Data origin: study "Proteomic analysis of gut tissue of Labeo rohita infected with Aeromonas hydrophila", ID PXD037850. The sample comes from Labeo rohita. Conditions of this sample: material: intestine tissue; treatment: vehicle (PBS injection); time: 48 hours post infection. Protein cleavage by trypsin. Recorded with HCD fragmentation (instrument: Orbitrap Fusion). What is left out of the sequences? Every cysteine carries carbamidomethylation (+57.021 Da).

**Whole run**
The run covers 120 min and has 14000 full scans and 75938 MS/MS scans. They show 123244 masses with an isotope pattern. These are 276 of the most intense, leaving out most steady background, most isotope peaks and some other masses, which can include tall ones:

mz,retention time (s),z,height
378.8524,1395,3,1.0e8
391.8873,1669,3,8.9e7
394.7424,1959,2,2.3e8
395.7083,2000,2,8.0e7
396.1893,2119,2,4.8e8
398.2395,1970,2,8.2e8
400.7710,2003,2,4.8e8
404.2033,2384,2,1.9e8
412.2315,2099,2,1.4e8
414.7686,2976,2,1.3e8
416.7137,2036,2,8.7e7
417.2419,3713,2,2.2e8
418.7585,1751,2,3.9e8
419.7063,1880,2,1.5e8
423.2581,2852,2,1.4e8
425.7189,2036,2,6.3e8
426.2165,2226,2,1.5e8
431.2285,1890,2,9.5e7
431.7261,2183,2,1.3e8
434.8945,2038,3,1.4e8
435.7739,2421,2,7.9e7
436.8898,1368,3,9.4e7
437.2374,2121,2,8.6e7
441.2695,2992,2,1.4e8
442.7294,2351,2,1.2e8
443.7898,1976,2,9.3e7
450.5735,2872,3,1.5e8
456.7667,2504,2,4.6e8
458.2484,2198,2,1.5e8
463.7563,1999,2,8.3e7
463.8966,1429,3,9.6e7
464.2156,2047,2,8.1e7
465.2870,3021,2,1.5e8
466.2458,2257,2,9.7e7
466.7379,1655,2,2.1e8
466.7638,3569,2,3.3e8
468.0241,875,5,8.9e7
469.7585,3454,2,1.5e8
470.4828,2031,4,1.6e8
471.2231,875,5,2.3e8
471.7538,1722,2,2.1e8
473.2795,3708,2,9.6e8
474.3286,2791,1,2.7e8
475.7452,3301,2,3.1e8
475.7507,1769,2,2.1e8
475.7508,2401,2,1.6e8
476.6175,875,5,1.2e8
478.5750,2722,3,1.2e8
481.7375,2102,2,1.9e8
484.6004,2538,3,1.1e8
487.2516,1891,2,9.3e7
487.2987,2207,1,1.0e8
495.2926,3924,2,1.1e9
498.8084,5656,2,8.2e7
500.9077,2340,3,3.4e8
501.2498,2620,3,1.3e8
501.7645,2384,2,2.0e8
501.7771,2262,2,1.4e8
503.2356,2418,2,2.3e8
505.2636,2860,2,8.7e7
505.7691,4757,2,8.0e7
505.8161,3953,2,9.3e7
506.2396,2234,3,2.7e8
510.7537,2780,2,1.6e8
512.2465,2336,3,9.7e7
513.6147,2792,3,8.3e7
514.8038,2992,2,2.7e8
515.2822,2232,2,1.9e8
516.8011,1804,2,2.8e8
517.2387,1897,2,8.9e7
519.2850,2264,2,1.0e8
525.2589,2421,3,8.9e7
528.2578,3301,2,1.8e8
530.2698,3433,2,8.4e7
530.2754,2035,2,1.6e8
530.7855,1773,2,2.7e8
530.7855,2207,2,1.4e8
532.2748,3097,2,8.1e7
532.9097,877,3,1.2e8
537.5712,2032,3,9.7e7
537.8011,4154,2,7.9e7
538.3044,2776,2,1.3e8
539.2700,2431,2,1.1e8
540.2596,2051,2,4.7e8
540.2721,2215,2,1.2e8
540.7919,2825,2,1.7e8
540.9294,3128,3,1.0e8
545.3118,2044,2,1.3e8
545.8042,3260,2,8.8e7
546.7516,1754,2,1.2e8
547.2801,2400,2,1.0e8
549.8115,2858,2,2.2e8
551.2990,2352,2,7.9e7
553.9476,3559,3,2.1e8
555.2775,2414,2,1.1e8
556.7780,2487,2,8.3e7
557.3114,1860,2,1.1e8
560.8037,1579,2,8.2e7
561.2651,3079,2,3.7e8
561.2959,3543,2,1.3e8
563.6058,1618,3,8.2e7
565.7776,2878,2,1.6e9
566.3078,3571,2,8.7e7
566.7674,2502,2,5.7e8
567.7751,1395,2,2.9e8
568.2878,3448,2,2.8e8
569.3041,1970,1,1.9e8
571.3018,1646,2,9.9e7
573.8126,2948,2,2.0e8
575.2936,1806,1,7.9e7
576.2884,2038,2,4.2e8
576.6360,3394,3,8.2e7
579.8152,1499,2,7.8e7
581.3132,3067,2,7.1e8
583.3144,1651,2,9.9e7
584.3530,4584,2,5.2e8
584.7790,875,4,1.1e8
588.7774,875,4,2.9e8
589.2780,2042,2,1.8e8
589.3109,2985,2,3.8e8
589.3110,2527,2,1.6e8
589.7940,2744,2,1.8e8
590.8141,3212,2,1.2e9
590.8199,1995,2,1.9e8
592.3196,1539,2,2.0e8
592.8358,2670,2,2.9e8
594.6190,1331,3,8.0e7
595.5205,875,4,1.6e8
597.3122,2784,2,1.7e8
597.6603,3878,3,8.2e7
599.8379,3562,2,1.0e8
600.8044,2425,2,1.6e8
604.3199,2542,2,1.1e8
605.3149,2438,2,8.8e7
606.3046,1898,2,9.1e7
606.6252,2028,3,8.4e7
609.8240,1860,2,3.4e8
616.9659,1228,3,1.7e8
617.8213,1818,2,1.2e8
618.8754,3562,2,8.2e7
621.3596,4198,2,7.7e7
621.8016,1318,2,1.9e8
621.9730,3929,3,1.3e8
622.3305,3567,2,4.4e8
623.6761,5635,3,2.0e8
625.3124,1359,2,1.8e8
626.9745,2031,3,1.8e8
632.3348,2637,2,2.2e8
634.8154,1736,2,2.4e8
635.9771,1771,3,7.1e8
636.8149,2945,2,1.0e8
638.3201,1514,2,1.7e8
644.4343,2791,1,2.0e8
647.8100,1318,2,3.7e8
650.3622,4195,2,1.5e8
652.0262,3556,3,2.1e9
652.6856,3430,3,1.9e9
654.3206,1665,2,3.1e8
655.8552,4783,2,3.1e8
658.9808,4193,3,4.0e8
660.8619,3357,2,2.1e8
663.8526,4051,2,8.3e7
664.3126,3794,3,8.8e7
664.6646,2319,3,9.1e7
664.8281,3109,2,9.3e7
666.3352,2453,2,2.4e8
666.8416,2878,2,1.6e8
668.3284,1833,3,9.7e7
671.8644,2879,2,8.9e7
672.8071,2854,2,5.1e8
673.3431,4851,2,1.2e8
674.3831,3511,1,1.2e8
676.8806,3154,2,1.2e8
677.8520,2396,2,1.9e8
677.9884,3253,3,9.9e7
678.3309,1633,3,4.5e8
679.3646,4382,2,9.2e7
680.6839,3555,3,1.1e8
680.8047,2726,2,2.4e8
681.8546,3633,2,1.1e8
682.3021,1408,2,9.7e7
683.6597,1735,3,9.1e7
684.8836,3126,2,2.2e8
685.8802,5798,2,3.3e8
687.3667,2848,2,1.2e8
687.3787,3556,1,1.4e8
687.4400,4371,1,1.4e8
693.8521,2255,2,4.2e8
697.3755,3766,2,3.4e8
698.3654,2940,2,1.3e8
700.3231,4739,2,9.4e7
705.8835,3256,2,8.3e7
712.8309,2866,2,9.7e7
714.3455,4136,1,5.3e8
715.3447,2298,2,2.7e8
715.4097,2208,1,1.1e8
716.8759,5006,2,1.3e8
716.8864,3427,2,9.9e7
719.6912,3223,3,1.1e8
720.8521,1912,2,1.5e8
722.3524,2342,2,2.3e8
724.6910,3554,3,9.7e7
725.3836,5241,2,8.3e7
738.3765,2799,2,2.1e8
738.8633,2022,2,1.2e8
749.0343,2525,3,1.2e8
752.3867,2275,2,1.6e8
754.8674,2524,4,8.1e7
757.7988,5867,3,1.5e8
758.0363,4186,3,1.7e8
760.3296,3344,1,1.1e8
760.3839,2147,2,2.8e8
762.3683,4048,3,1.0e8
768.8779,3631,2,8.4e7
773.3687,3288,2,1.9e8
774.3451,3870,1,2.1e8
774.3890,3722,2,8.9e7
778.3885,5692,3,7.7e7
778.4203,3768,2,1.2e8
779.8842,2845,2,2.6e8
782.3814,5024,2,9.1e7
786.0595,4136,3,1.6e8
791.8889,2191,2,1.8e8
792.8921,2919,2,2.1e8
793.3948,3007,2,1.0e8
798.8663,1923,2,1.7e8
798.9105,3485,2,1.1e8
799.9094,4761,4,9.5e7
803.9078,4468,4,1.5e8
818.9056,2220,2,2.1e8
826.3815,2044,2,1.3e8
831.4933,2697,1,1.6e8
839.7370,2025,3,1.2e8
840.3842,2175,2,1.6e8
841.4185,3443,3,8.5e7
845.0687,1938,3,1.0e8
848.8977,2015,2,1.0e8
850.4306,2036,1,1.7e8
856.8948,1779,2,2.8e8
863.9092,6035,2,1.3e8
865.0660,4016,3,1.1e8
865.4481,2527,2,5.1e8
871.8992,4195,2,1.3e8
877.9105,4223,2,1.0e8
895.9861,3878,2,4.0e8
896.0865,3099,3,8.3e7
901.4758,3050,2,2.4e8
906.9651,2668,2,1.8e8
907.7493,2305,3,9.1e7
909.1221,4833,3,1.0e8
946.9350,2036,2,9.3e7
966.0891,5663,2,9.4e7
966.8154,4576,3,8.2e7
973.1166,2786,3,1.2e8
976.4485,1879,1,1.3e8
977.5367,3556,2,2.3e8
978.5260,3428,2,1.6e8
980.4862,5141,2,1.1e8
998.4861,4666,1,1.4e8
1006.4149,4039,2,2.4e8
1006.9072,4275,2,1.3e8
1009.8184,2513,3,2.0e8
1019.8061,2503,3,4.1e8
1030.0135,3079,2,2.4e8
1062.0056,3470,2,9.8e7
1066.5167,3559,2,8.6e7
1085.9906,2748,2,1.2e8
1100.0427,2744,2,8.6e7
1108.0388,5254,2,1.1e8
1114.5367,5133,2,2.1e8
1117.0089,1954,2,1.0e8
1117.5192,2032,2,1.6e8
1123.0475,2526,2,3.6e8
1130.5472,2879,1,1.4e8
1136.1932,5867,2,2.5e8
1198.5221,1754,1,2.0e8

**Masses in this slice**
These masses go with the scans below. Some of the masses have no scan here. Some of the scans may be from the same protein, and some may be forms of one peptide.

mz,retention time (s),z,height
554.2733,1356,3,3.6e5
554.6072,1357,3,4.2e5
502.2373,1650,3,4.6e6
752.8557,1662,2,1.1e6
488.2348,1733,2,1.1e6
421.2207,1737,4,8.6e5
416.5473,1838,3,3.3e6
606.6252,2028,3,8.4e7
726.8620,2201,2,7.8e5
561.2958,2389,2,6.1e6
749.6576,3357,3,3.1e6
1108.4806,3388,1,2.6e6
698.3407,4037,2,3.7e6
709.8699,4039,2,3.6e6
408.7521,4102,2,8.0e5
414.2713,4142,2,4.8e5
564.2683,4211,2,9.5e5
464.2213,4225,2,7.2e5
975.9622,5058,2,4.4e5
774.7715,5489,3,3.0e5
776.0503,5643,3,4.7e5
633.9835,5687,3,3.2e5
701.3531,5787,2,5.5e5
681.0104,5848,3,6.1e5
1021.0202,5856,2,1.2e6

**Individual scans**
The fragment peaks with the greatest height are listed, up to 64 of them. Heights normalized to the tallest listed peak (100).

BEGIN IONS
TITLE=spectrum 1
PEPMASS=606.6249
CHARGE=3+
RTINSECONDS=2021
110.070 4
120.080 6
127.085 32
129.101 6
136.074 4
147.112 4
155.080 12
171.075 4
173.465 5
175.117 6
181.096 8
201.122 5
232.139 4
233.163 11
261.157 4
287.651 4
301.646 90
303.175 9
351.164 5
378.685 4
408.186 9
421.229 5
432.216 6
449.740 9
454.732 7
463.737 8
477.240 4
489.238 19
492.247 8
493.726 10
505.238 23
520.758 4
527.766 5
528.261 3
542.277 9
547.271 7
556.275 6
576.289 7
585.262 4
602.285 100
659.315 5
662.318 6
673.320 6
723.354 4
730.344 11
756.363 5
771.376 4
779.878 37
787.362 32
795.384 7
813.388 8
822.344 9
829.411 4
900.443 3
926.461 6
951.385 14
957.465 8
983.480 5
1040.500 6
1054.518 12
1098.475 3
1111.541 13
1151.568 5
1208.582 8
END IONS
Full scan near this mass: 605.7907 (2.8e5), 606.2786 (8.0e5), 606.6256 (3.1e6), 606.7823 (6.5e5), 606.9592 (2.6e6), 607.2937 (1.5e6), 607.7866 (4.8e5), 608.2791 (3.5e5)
Match: unassigned

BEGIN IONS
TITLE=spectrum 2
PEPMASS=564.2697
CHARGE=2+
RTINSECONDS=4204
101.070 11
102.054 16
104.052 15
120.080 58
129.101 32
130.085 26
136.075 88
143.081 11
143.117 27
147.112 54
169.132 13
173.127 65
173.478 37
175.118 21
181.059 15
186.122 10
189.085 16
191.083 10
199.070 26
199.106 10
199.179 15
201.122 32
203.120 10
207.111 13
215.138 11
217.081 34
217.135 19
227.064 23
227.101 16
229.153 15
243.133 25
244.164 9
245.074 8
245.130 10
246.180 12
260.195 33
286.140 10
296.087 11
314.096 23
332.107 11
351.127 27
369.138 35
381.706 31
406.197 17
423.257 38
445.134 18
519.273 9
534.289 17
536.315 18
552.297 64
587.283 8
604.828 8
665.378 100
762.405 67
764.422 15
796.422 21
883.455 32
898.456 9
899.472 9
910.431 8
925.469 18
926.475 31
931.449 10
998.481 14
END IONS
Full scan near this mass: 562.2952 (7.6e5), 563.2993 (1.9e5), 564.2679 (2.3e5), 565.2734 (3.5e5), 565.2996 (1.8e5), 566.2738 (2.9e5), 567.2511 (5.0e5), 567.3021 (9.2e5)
Match: EDSMLEYLK (near certain, 99%)
Source protein: Ezrin (H4Q32_011304, A0ABQ8LWB2)
Peaks accounted for: 665.378: y5, 136.075: imm. Y, 552.297: y4, 147.112: y1, 423.257: y3, 217.081: a2, 260.195: y2, 129.101: y1-H2O, 883.455: y7, 130.085: y1-NH3, 243.133: int LE, 314.096: b3-H2O, 227.064: b2-H2O, 796.422: y6, 217.135: int ML-CO, 445.134: b4-H2O, 534.289: y4-H2O, 406.197: int LEY, 102.054: a1, 104.052: imm. M, 998.481: y8, 332.107: b3, 215.138: int LE-CO, 245.130: int ML, 519.273: int LEYL, 245.074: b2

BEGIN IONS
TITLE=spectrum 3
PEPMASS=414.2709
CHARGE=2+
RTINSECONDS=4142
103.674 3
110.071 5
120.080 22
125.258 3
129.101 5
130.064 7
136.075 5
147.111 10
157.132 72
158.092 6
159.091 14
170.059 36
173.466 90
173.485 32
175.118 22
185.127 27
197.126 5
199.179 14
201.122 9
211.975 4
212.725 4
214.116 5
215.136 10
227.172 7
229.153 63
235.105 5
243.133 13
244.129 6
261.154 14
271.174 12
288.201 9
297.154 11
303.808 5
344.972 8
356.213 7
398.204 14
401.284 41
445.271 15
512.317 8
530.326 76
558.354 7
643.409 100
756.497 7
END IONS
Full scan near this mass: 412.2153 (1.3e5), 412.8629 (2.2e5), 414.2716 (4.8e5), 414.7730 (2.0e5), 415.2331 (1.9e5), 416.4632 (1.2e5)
Match: ALIELLR (very likely, 90%); ALLELLR (long shot, 5%)
Source protein: 2-amino-3-ketobutyrate coenzyme A mitochondrial (ROHU_025506, A0A498MF19)
Peaks accounted for (best match): 643.409: y5, 530.326: y4, 157.132: a2, 401.284: y3, 185.127: b2, 175.118: y1, 199.179: int LI-CO, 243.133: int IE, 271.174: y2-NH3, 215.136: int IE-CO, 288.201: y2, 512.317: y4-H2O, 356.213: int LIE, 756.497: y6, 227.172: int LI, 158.092: y1-NH3

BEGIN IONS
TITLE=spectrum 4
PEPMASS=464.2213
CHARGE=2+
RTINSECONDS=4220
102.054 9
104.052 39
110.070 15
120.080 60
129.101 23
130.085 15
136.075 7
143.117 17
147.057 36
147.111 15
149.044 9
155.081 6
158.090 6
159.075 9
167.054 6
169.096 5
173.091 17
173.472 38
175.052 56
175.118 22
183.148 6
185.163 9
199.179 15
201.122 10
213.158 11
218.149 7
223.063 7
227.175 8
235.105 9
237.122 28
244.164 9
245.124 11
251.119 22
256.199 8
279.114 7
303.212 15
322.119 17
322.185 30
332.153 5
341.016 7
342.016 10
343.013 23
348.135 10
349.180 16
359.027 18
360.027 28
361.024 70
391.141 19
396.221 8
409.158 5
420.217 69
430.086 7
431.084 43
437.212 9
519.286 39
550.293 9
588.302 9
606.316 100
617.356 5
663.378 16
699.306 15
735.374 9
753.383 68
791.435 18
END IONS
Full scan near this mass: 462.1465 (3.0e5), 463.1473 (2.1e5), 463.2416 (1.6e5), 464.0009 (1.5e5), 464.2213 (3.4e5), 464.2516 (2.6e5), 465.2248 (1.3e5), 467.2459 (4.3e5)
Match: TFCVSASR (long shot, 35%)
Source protein: Delta(3,5)-Delta(2,4)-dienoyl-CoA isomerase, mitochondrial (ROHU_015368, A0A498NP92), if the peptide is right
Peaks accounted for: 420.217: y4, 120.080: imm. F, 519.286: y5, 175.118: y1, 391.141: b3-H2O, 245.124: y2-NH3, 158.090: y1-NH3, 409.158: b3

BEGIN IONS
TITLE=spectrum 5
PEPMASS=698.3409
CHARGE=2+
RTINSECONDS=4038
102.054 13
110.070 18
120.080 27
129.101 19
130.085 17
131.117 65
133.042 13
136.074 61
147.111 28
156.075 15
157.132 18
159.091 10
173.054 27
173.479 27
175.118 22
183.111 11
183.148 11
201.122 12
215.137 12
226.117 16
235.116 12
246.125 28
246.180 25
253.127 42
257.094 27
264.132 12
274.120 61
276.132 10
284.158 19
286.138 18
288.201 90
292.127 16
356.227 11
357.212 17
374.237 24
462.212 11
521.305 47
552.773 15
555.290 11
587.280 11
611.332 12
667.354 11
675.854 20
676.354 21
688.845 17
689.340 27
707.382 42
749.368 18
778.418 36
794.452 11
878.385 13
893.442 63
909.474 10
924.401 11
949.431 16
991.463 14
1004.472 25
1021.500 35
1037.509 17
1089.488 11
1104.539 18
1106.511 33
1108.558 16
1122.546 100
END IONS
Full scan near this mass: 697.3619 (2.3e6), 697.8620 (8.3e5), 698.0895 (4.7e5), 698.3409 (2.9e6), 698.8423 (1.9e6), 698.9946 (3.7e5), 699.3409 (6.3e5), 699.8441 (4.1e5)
Match: LCTQDAWFQVK (near certain, 99%)
Source protein: Delta(3,5)-Delta(2,4)-dienoyl-CoA isomerase, mitochondrial (ROHU_015368, A0A498NP92)
Peaks accounted for: 1122.546: y9, 893.442: y7, 274.120: b2, 521.305: y4, 707.382: y5, 778.418: y6, 1021.500: y8, 147.111: y1, 246.125: a2, 120.080: imm. F, 1004.472: y8-NH3, 246.180: y2, 374.237: y3, 129.101: y1-H2O, 1104.539: y9-H2O, 357.212: y3-NH3, 130.085: y1-NH3, 552.773: y9-H2O++, 133.042: imm. C(cam), 462.212: int WFQ, 356.227: y3-H2O, 276.132: int FQ, 159.091: imm. W

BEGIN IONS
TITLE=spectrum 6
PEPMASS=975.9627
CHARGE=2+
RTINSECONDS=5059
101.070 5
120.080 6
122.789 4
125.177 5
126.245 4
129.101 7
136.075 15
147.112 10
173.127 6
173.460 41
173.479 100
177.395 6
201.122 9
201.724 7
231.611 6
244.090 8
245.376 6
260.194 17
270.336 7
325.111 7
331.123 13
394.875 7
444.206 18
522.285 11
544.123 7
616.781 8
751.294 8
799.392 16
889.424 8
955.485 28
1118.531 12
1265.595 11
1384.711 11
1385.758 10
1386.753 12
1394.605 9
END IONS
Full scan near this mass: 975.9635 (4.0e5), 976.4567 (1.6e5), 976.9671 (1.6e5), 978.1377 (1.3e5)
Match: ISQDLEM[Oxidation]YGVNYFDIK (near certain, 99%)
Source protein: Ezrin (H4Q32_011304, A0ABQ8LWB2)
Peaks accounted for: 955.485: y8, 444.206: b4, 260.194: y2, 799.392: y6, 136.075: imm. Y, 331.123: int SQD, 1118.531: y9, 1265.595: y10, 522.285: y4, 147.112: y1, 201.122: b2, 1394.605: y11, 129.101: y1-H2O, 173.127: a2, 120.080: imm. F, 101.070: imm. Q

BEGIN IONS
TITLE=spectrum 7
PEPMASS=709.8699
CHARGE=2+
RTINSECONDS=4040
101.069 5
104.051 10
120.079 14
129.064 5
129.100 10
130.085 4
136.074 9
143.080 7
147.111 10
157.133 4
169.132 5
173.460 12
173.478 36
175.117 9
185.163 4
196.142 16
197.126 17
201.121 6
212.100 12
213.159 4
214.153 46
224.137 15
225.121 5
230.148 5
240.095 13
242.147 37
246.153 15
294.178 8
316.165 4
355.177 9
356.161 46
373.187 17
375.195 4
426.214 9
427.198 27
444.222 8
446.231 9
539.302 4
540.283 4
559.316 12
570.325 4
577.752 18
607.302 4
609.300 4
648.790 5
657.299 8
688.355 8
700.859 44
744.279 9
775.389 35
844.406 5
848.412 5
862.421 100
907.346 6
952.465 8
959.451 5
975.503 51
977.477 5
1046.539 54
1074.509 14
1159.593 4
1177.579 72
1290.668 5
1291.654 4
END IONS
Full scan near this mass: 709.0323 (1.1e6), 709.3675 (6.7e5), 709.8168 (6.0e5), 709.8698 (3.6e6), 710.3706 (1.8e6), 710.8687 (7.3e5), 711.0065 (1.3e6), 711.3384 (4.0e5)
Match: QLMALSSELAEAR (near certain, 99%)
Source protein: Ezrin (H4Q32_011304, A0ABQ8LWB2)
Peaks accounted for: 862.421: y8, 1177.579: y11, 1046.539: y10, 975.503: y9, 356.161: b3-NH3, 214.153: a2, 700.859: prec-H2O++, 242.147: b2, 775.389: y7, 427.198: b4-NH3, 373.187: b3, 246.153: y2, 224.137: b2-H2O, 559.316: y5, 104.051: imm. M, 446.231: y4, 355.177: b3-H2O, 175.117: y1, 426.214: b4-H2O, 688.355: y6, 444.222: b4, 201.121: int LS, 225.121: b2-NH3, 101.069: a1, 1290.668: y12, 844.406: y8-H2O, 375.195: y3, 540.283: b5-NH3, 316.165: int LMA, 539.302: b5-H2O

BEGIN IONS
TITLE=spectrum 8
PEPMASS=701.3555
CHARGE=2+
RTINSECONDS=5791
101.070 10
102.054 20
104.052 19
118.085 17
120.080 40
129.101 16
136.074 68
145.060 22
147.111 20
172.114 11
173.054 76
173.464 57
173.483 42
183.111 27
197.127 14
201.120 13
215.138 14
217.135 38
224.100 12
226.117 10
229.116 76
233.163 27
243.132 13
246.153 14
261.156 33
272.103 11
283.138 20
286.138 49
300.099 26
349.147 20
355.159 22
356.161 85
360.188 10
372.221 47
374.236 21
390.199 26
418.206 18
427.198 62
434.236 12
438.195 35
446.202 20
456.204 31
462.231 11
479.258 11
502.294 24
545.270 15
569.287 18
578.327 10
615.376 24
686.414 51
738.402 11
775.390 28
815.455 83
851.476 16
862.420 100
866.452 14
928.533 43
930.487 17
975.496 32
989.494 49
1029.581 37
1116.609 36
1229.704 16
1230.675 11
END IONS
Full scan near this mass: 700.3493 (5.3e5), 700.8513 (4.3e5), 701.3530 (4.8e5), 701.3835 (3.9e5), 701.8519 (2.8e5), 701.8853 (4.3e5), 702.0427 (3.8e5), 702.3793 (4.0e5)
Against scan 7, this peptide measures about 17.03 Da lighter. Recurring here: that scan's y2, y7, y8 and y9. Shifted by that mass: that scan's b3 to 356.161, b4 to 427.198.
Match: [Gln->pyro-Glu]-QLMALSSELAEAR (very likely, 90%)
Source protein: Ezrin (H4Q32_011304, A0ABQ8LWB2)
Peaks accounted for: 862.420: y8, 356.161: b3, 427.198: b4, 975.496: y9, 775.390: y7, 102.054: imm. E, 104.052: imm. M, 246.153: y2, 197.127: a2, 101.070: imm. Q

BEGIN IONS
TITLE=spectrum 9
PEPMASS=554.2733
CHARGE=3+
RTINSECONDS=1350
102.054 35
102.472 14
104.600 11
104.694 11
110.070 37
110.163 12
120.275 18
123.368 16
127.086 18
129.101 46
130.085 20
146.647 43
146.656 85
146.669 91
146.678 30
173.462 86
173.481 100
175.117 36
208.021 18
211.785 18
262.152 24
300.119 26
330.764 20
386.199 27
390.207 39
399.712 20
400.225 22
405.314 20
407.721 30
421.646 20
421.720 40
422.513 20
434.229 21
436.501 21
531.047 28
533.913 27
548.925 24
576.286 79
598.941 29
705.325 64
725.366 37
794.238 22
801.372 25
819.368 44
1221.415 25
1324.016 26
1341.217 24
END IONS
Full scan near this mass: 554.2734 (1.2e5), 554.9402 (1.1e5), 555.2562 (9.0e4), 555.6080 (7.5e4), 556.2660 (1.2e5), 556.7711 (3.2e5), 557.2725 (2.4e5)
Match: RVKEEEANEWQSR (near certain, 99%)
Source protein: Ezrin (H4Q32_011304, A0ABQ8LWB2)
Peaks accounted for: 576.286: y4, 705.325: y5, 819.368: y6, 421.720: b7++, 390.207: y3, 175.117: y1, 102.054: imm. E, 386.199: b6++, 262.152: y2

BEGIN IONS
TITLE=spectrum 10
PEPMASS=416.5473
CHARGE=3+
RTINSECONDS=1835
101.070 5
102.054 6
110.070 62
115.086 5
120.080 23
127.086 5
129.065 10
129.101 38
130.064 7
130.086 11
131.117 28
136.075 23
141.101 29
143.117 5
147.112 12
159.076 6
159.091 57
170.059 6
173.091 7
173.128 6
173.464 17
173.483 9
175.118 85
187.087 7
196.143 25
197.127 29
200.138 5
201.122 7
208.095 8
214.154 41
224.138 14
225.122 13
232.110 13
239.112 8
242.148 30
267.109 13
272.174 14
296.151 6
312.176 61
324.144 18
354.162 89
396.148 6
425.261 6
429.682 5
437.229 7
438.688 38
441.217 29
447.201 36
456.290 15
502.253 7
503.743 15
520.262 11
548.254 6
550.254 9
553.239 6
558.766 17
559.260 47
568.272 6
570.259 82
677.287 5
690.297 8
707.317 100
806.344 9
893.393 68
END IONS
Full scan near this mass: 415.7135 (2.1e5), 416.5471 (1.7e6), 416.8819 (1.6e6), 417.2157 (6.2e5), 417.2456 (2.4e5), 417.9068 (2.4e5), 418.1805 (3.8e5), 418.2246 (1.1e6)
Match: IQIWHEEHR (near certain, 99%)
Source protein: Ezrin (H4Q32_011304, A0ABQ8LWB2)
Peaks accounted for: 707.317: y5, 354.162: y5++, 175.118: y1, 570.259: y4, 893.393: y6, 110.070: imm. H, 312.176: y2, 159.091: imm. W, 559.260: y8-NH3++, 214.154: a2, 438.688: y6-NH3++, 447.201: y6++, 242.148: b2, 441.217: y3, 324.144: int WH, 558.766: y8-H2O++, 503.743: y7++, 224.138: b2-H2O, 225.122: b2-NH3, 267.109: int HE, 239.112: int HE-CO, 690.297: y5-NH3, 437.229: int IWH, 102.054: imm. E, 396.148: int HEE, 296.151: int WH-CO, 101.070: imm. Q

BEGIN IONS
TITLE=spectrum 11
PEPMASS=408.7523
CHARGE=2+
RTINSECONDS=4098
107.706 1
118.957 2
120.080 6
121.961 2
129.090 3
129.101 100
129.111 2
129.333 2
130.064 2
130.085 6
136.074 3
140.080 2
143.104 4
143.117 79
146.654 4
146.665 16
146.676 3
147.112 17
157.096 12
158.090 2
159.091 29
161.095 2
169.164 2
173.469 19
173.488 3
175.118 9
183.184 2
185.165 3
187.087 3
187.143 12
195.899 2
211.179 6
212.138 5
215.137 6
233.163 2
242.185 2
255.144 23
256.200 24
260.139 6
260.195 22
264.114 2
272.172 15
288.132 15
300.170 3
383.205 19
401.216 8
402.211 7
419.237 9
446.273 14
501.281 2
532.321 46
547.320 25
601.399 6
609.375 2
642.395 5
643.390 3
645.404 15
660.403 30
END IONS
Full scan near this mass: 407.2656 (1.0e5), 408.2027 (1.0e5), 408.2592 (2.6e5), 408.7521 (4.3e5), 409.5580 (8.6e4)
Match: GVLTWLK (very likely, 90%)
Source protein: Ezrin (H4Q32_011304, A0ABQ8LWB2)
Peaks accounted for: 129.101: a2, 660.403: y5, 159.091: imm. W, 547.320: y4, 260.195: y2, 383.205: int LTW-H2O, 147.112: y1, 446.273: y3, 157.096: b2, 401.216: int LTW, 130.085: y1-NH3, 642.395: y5-H2O, 242.185: a3

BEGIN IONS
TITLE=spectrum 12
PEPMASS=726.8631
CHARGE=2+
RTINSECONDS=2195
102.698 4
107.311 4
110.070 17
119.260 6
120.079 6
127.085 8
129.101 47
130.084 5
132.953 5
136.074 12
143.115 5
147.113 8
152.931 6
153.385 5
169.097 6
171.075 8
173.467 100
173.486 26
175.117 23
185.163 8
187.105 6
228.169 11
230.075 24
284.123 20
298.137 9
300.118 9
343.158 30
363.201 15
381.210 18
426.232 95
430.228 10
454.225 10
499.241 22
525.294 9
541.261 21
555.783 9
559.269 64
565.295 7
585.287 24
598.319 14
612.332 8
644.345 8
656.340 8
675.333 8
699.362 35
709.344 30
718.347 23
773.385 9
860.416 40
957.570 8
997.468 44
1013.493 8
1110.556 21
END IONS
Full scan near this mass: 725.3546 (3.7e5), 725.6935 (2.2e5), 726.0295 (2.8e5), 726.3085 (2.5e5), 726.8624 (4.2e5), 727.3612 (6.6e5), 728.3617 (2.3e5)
Match: NDILHSENVQAGR (near certain, 99%)
Source protein: Ezrin (H4Q32_011304, A0ABQ8LWB2)
Peaks accounted for: 997.468: y9, 860.416: y8, 343.158: b3, 230.075: b2, 175.117: y1, 718.347: prec-NH3++, 499.241: y9++, 1110.556: y10, 110.070: imm. H, 773.385: y7, 555.783: y10++, 644.345: y6

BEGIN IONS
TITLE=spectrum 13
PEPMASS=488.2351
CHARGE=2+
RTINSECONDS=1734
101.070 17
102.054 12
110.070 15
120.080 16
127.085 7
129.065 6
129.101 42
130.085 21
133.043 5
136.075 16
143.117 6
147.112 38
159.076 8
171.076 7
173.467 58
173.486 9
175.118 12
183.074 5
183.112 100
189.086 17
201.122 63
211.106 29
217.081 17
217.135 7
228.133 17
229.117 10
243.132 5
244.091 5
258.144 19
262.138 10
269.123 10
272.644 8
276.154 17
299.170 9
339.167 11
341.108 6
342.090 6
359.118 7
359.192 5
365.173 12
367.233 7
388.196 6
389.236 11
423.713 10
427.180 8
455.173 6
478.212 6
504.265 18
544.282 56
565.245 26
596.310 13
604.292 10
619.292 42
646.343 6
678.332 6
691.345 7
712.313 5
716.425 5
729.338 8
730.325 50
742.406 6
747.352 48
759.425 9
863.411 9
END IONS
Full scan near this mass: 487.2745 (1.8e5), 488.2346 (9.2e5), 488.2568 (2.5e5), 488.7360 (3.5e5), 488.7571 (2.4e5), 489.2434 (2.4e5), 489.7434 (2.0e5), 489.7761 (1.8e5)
Match: EVQDDLEK (near certain, 99%)
Source protein: Ezrin (H4Q32_011304, A0ABQ8LWB2)
Peaks accounted for: 201.122: a2, 730.325: y6-NH3, 747.352: y6, 129.101: y1-H2O, 619.292: y5, 147.112: y1, 211.106: b2-H2O, 130.085: y1-NH3, 258.144: y2-H2O, 504.265: y4, 276.154: y2, 101.070: imm. Q, 102.054: a1, 365.173: y6-H2O++, 389.236: y3, 339.167: b3-H2O, 423.713: y7++, 229.117: b2, 729.338: y6-H2O, 359.118: int QDD, 455.173: b4-NH3

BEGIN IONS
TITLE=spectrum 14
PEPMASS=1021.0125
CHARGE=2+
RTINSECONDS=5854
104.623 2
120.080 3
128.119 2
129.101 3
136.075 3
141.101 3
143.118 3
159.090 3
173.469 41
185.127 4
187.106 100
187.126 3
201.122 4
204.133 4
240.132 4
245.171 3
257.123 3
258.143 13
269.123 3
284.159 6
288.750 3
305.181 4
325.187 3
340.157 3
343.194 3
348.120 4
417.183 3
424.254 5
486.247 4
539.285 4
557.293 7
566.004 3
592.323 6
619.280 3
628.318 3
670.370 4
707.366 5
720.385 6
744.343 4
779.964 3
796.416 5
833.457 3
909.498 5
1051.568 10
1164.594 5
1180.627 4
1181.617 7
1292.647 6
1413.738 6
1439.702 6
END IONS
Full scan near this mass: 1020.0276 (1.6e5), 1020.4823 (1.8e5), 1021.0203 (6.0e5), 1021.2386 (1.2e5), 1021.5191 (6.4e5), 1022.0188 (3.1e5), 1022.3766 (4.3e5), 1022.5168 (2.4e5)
Match: VTTMDAELEFAIQSVTTGK (near certain, 99%)
Source protein: Ezrin (H4Q32_011304, A0ABQ8LWB2)
Peaks accounted for: 187.106: y2-NH3, 1051.568: y10, 284.159: b3-H2O, 720.385: y7, 592.323: y6, 1180.627: y11, 201.122: b2, 185.127: int AI, 305.181: y3, 348.120: int TMD, 204.133: y2, 833.457: y8, 120.080: imm. F, 619.280: b6, 129.101: y1-H2O

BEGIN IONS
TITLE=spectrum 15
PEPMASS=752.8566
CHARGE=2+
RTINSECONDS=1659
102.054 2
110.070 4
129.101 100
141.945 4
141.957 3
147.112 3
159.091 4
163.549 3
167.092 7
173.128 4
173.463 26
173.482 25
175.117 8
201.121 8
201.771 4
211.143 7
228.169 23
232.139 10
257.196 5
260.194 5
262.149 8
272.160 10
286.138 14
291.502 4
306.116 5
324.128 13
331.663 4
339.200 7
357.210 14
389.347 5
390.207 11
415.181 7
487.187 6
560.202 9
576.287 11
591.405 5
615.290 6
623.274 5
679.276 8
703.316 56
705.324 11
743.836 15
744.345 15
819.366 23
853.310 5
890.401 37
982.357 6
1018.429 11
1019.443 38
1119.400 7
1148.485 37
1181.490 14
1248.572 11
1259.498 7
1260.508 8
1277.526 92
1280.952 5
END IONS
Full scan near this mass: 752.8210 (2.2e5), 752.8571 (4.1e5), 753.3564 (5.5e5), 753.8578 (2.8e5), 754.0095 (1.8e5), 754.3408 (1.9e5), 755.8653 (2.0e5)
Compared with scan 9, the neutral mass is about 156.10 Da lighter. Recurring here: that scan's y1, y2, y3, y4, y5 and y6.
Match: VKEEEANEWQSR (near certain, 99%)
Source protein: Ezrin (H4Q32_011304, A0ABQ8LWB2)
Peaks accounted for: 1277.526: y10, 703.316: y11++, 1019.443: y8, 890.401: y7, 1148.485: y9, 228.169: b2, 819.366: y6, 743.836: prec-H2O++, 357.210: b3, 576.287: y4, 705.324: y5, 390.207: y3, 1260.508: y10-NH3, 175.117: y1, 262.149: y2, 211.143: b2-NH3, 339.200: b3-H2O, 615.290: b5, 159.091: imm. W, 102.054: imm. E

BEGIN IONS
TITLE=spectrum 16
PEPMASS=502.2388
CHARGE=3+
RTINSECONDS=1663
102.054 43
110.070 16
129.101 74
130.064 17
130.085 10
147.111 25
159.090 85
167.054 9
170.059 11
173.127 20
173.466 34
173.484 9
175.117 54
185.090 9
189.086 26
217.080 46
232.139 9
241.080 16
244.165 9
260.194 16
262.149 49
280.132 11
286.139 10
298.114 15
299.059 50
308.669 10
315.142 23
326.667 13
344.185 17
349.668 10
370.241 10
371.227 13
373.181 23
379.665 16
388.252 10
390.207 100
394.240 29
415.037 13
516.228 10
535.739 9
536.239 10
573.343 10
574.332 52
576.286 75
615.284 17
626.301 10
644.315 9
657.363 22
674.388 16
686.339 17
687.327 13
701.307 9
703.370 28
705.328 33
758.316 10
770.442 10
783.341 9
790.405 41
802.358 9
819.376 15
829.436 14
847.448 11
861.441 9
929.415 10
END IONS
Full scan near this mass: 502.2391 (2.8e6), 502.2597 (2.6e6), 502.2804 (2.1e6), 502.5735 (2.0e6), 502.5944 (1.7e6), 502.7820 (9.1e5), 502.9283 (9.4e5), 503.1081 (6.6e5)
Same neutral mass as scan 15, in a different charge state and at about the same time. Shared peaks include scan 15's y1, y2, y3, y4, y5 and y6.
Match: VKEEEANEWQSR (near certain, 98%)
Source protein: Ezrin (H4Q32_011304, A0ABQ8LWB2)
Peaks accounted for: 390.207: y3, 159.090: imm. W, 576.286: y4, 175.117: y1, 262.149: y2, 102.054: imm. E, 705.328: y5, 373.181: y3-NH3, 686.339: b6, 819.376: y6, 280.132: y4-NH3++, 516.228: int KEEE, 929.415: b8, 783.341: b7-NH3

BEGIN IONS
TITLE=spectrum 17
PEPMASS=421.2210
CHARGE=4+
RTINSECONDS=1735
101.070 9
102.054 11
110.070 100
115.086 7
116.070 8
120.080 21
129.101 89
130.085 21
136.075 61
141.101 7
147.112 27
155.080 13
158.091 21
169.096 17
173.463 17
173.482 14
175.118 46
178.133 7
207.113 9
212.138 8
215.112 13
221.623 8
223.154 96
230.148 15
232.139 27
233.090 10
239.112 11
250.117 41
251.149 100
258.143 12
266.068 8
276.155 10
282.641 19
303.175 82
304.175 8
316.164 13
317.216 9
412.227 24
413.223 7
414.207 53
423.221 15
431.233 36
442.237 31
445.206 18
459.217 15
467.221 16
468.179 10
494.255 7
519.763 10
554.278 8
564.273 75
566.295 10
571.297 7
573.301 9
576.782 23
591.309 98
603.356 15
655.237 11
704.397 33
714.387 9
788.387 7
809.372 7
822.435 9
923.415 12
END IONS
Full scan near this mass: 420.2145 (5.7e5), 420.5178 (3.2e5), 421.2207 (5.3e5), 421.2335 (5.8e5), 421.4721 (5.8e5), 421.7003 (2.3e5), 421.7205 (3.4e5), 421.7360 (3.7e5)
Match: TKNDILHSENVQAGR (near certain, 99%)
Source protein: Ezrin (H4Q32_011304, A0ABQ8LWB2)
Peaks accounted for: 110.070: imm. H, 303.175: y3, 414.207: y4-NH3, 175.118: y1, 431.233: y4, 232.139: y2, 576.782: b10++, 158.091: y1-NH3, 467.221: int LHSE, 230.148: b2, 459.217: b4, 215.112: y2-NH3, 102.054: imm. E, 468.179: int HSEN, 519.763: b9++, 822.435: b7, 101.070: imm. Q, 212.138: b2-H2O, 413.223: y4-H2O
Probable co-eluting peptide: HLPAFEK [z=2] - 147.112: y1, 251.149: b2, 276.155: y2, 423.221: y3, 494.255: y4, 591.309: y5, 704.397: y6

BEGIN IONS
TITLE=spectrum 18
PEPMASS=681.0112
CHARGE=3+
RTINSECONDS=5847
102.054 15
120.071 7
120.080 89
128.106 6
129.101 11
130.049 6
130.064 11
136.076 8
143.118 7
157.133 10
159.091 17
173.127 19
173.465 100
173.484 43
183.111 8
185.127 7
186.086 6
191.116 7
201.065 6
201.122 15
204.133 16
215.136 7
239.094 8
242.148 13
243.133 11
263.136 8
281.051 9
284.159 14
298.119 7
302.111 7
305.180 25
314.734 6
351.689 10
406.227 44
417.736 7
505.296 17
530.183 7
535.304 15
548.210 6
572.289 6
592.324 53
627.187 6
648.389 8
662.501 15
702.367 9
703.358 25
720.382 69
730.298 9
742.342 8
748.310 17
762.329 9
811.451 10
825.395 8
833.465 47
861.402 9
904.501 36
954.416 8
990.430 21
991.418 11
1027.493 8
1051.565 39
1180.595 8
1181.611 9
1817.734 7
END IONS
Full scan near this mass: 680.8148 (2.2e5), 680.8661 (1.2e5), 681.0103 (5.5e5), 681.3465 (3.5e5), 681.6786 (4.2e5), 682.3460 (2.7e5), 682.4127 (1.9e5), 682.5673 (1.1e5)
Same neutral mass as scan 14, at another charge and at about the same time. Shared peaks include scan 14's b2, y2, y3, y6, y7, y8 and y10.
Match: VTTMDAELEFAIQSVTTGK (near certain, 99%)
Source protein: Ezrin (H4Q32_011304, A0ABQ8LWB2)
Peaks accounted for: 120.080: imm. F, 720.382: y7, 592.324: y6, 833.465: y8, 406.227: y4, 1051.565: y10, 904.501: y9, 305.180: y3, 703.358: y7-NH3, 990.430: b9, 173.127: a2, 748.310: b7, 505.296: y5, 204.133: y2, 201.122: b2, 102.054: imm. E, 284.159: b3-H2O, 242.148: int IQ, 129.101: y1-H2O, 243.133: int EL, 157.133: int AI-CO, 351.689: y7-H2O++, 702.367: y7-H2O, 861.402: b8, 730.298: b7-H2O, 183.111: b2-H2O, 1180.595: y11, 185.127: int AI, 215.136: int EL-CO

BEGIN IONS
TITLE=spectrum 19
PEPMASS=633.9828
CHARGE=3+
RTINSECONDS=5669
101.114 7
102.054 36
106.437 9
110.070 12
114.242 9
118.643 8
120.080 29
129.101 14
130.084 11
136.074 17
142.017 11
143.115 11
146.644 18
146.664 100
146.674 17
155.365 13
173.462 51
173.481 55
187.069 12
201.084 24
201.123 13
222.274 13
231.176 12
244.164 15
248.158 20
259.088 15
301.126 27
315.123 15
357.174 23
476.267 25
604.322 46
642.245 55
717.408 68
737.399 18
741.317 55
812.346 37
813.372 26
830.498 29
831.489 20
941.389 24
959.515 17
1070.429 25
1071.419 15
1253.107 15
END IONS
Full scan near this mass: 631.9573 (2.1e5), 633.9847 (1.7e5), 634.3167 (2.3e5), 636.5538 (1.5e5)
Match: HYPEDVAEELIQDITK (near certain, 99%)
Source protein: Ezrin (H4Q32_011304, A0ABQ8LWB2)
Peaks accounted for: 717.408: y6, 741.317: b6, 642.245: b5, 604.322: y5, 812.346: b7, 102.054: imm. E, 830.498: y7, 301.126: b2, 1070.429: b9, 476.267: y4, 201.084: int AE, 941.389: b8, 357.174: int IQD, 248.158: y2, 136.074: imm. Y, 259.088: int EE, 129.101: y1-H2O, 110.070: imm. H, 130.084: y1-NH3

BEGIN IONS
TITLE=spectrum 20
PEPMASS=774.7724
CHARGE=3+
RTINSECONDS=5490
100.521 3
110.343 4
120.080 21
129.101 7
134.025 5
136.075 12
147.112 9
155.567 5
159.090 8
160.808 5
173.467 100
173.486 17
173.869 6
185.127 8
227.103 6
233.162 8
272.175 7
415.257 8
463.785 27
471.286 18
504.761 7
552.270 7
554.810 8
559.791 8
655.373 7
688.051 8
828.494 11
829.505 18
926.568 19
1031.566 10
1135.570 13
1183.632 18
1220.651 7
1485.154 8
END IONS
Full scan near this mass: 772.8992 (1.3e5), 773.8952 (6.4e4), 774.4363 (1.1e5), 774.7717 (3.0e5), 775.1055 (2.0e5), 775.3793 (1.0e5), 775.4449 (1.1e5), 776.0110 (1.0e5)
Match: not identified

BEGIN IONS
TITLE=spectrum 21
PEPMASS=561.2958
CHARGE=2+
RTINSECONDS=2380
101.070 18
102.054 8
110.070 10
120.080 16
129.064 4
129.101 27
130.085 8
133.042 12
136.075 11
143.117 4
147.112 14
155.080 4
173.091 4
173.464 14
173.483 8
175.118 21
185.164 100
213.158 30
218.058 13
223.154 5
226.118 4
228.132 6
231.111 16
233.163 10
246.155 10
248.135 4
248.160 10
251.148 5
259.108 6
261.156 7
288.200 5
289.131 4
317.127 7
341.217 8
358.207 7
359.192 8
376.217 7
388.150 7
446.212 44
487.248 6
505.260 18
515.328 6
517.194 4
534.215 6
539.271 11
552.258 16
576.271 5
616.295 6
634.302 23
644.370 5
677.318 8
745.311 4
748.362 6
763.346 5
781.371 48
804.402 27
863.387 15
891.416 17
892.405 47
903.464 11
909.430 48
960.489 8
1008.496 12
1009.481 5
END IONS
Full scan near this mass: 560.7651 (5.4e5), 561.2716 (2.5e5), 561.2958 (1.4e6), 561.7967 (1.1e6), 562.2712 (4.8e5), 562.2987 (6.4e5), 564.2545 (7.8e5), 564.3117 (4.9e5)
Match: LVQFEEQTK (near certain, 99%)
Source protein: Ezrin (H4Q32_011304, A0ABQ8LWB2)
Peaks accounted for: 185.164: a2, 909.430: y7, 781.371: y6, 892.405: y7-NH3, 446.212: y7-H2O++, 213.158: b2, 129.101: y1-H2O, 634.302: y5, 505.260: y4, 101.070: imm. Q, 891.416: y7-H2O, 120.080: imm. F, 147.112: y1, 1008.496: y8, 248.160: y2, 341.217: b3, 359.192: y3-NH3, 130.085: y1-NH3, 102.054: imm. E, 376.217: y3, 358.207: y3-H2O, 616.295: y5-H2O, 487.248: y4-H2O, 534.215: int QFEE, 228.132: int VQ

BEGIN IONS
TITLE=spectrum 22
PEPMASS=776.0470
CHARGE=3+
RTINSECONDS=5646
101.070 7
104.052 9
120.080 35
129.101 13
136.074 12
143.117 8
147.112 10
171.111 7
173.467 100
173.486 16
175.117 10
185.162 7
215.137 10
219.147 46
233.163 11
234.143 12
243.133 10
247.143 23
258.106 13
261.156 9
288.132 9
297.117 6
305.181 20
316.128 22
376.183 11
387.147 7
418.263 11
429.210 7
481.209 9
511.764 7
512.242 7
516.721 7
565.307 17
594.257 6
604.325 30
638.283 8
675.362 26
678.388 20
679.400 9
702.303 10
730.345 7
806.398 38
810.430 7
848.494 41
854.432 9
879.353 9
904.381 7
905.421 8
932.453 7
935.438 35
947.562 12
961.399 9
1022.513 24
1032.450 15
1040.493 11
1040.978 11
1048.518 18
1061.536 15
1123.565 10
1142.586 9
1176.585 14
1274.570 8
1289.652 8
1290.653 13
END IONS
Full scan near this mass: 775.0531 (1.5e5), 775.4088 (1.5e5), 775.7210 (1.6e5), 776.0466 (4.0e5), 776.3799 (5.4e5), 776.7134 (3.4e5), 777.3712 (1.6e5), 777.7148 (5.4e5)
Match: VFPDKETMMAGALEMAGEIASK (very likely, 90%)
Source protein: Delta(3,5)-Delta(2,4)-dienoyl-CoA isomerase, mitochondrial (ROHU_015368, A0A498NP92)
Peaks accounted for: 219.147: a2, 806.398: y8, 120.080: imm. F, 935.438: y9, 604.325: y6, 675.362: y7, 247.143: b2, 305.181: y3, 1048.518: y10, 1176.585: y12, 258.106: int AGE, 129.101: y1-H2O, 234.143: y2, 1040.493: y20++, 418.263: y4, 702.303: int PDKETM, 147.112: y1, 104.052: imm. M
Probable co-eluting peptide: QGQYSPM[Oxidation]AIEEQVAVIYAGVR [z=3] - 175.117: y1, 565.307: y5, 678.388: y6, 848.494: y8, 947.562: y9

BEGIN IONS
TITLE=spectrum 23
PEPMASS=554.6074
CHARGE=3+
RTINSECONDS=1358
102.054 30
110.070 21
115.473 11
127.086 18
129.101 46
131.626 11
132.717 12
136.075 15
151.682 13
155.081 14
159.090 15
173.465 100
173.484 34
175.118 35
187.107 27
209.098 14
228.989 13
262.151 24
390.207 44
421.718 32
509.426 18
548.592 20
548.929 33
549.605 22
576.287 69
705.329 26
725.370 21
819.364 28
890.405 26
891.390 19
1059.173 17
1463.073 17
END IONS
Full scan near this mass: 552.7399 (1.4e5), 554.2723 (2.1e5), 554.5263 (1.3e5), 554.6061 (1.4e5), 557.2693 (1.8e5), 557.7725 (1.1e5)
Match: RVKEEEANEWQSR as its M+1 isotope (near certain, 99%)
Source protein: Ezrin (H4Q32_011304, A0ABQ8LWB2)
Peaks accounted for: 576.287: y4, 390.207: y3, 175.118: y1, 548.929: prec-NH3+++ M+1, 421.718: b7++, 102.054: imm. E, 819.364: y6, 705.329: y5, 890.405: y7, 262.151: y2, 548.592: prec-NH3+++, 159.090: imm. W

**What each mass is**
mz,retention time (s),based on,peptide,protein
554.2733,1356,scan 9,RVKEEEANEWQSR,Ezrin (A0ABQ8LWB2)
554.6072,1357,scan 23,RVKEEEANEWQSR as its M+1 isotope,Ezrin (A0ABQ8LWB2)
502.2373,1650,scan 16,VKEEEANEWQSR,Ezrin (A0ABQ8LWB2)
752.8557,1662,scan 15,VKEEEANEWQSR,Ezrin (A0ABQ8LWB2)
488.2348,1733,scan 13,EVQDDLEK,Ezrin (A0ABQ8LWB2)
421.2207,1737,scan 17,TKNDILHSENVQAGR,Ezrin (A0ABQ8LWB2)
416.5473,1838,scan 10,IQIWHEEHR,Ezrin (A0ABQ8LWB2)
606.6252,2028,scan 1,unassigned,-
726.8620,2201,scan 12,NDILHSENVQAGR,Ezrin (A0ABQ8LWB2)
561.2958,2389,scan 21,LVQFEEQTK,Ezrin (A0ABQ8LWB2)
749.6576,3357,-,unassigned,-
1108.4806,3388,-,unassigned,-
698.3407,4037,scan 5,LCTQDAWFQVK,"Delta(3,5)-Delta(2,4)-dienoyl-CoA isomerase, mitochondrial (A0A498NP92)"
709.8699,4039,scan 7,QLMALSSELAEAR,Ezrin (A0ABQ8LWB2)
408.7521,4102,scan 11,GVLTWLK,Ezrin (A0ABQ8LWB2)
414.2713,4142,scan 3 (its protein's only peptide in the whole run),ALIELLR,2-amino-3-ketobutyrate coenzyme A mitochondrial (A0A498MF19) (rests on one peptide)
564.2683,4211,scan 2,EDSMLEYLK,Ezrin (A0ABQ8LWB2)
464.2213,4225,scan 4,TFCVSASR (only a guess),"Delta(3,5)-Delta(2,4)-dienoyl-CoA isomerase, mitochondrial (A0A498NP92), if the peptide is right"
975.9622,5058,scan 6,ISQDLEM[Oxidation]YGVNYFDIK,Ezrin (A0ABQ8LWB2)
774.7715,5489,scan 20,unassigned,-
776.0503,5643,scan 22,VFPDKETMMAGALEMAGEIASK,"Delta(3,5)-Delta(2,4)-dienoyl-CoA isomerase, mitochondrial (A0A498NP92)"
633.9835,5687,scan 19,HYPEDVAEELIQDITK,Ezrin (A0ABQ8LWB2)
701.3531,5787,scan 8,[Gln->pyro-Glu]-QLMALSSELAEAR,Ezrin (A0ABQ8LWB2)
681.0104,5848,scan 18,VTTMDAELEFAIQSVTTGK,Ezrin (A0ABQ8LWB2)
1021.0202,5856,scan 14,VTTMDAELEFAIQSVTTGK,Ezrin (A0ABQ8LWB2)

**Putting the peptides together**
- Scans 2, 6, 7, 8, 9, 10, 11, 12, 13, 14, 15, 16, 17, 18, 19, 21 and 23: 13 peptides of Ezrin (H4Q32_011304, A0ABQ8LWB2). These scans cover residues 9-27, 54-60, 84-99, 159-167, 172-196, 338-346, 423-435, 438-445, 521-533 and 539-553 of its 577 residues.
- Scans 5 and 22: 2 peptides of Delta(3,5)-Delta(2,4)-dienoyl-CoA isomerase, mitochondrial (ROHU_015368, A0A498NP92). These scans cover residues 423-433 and 483-504 of its 565 residues. Scan 4 may belong here too.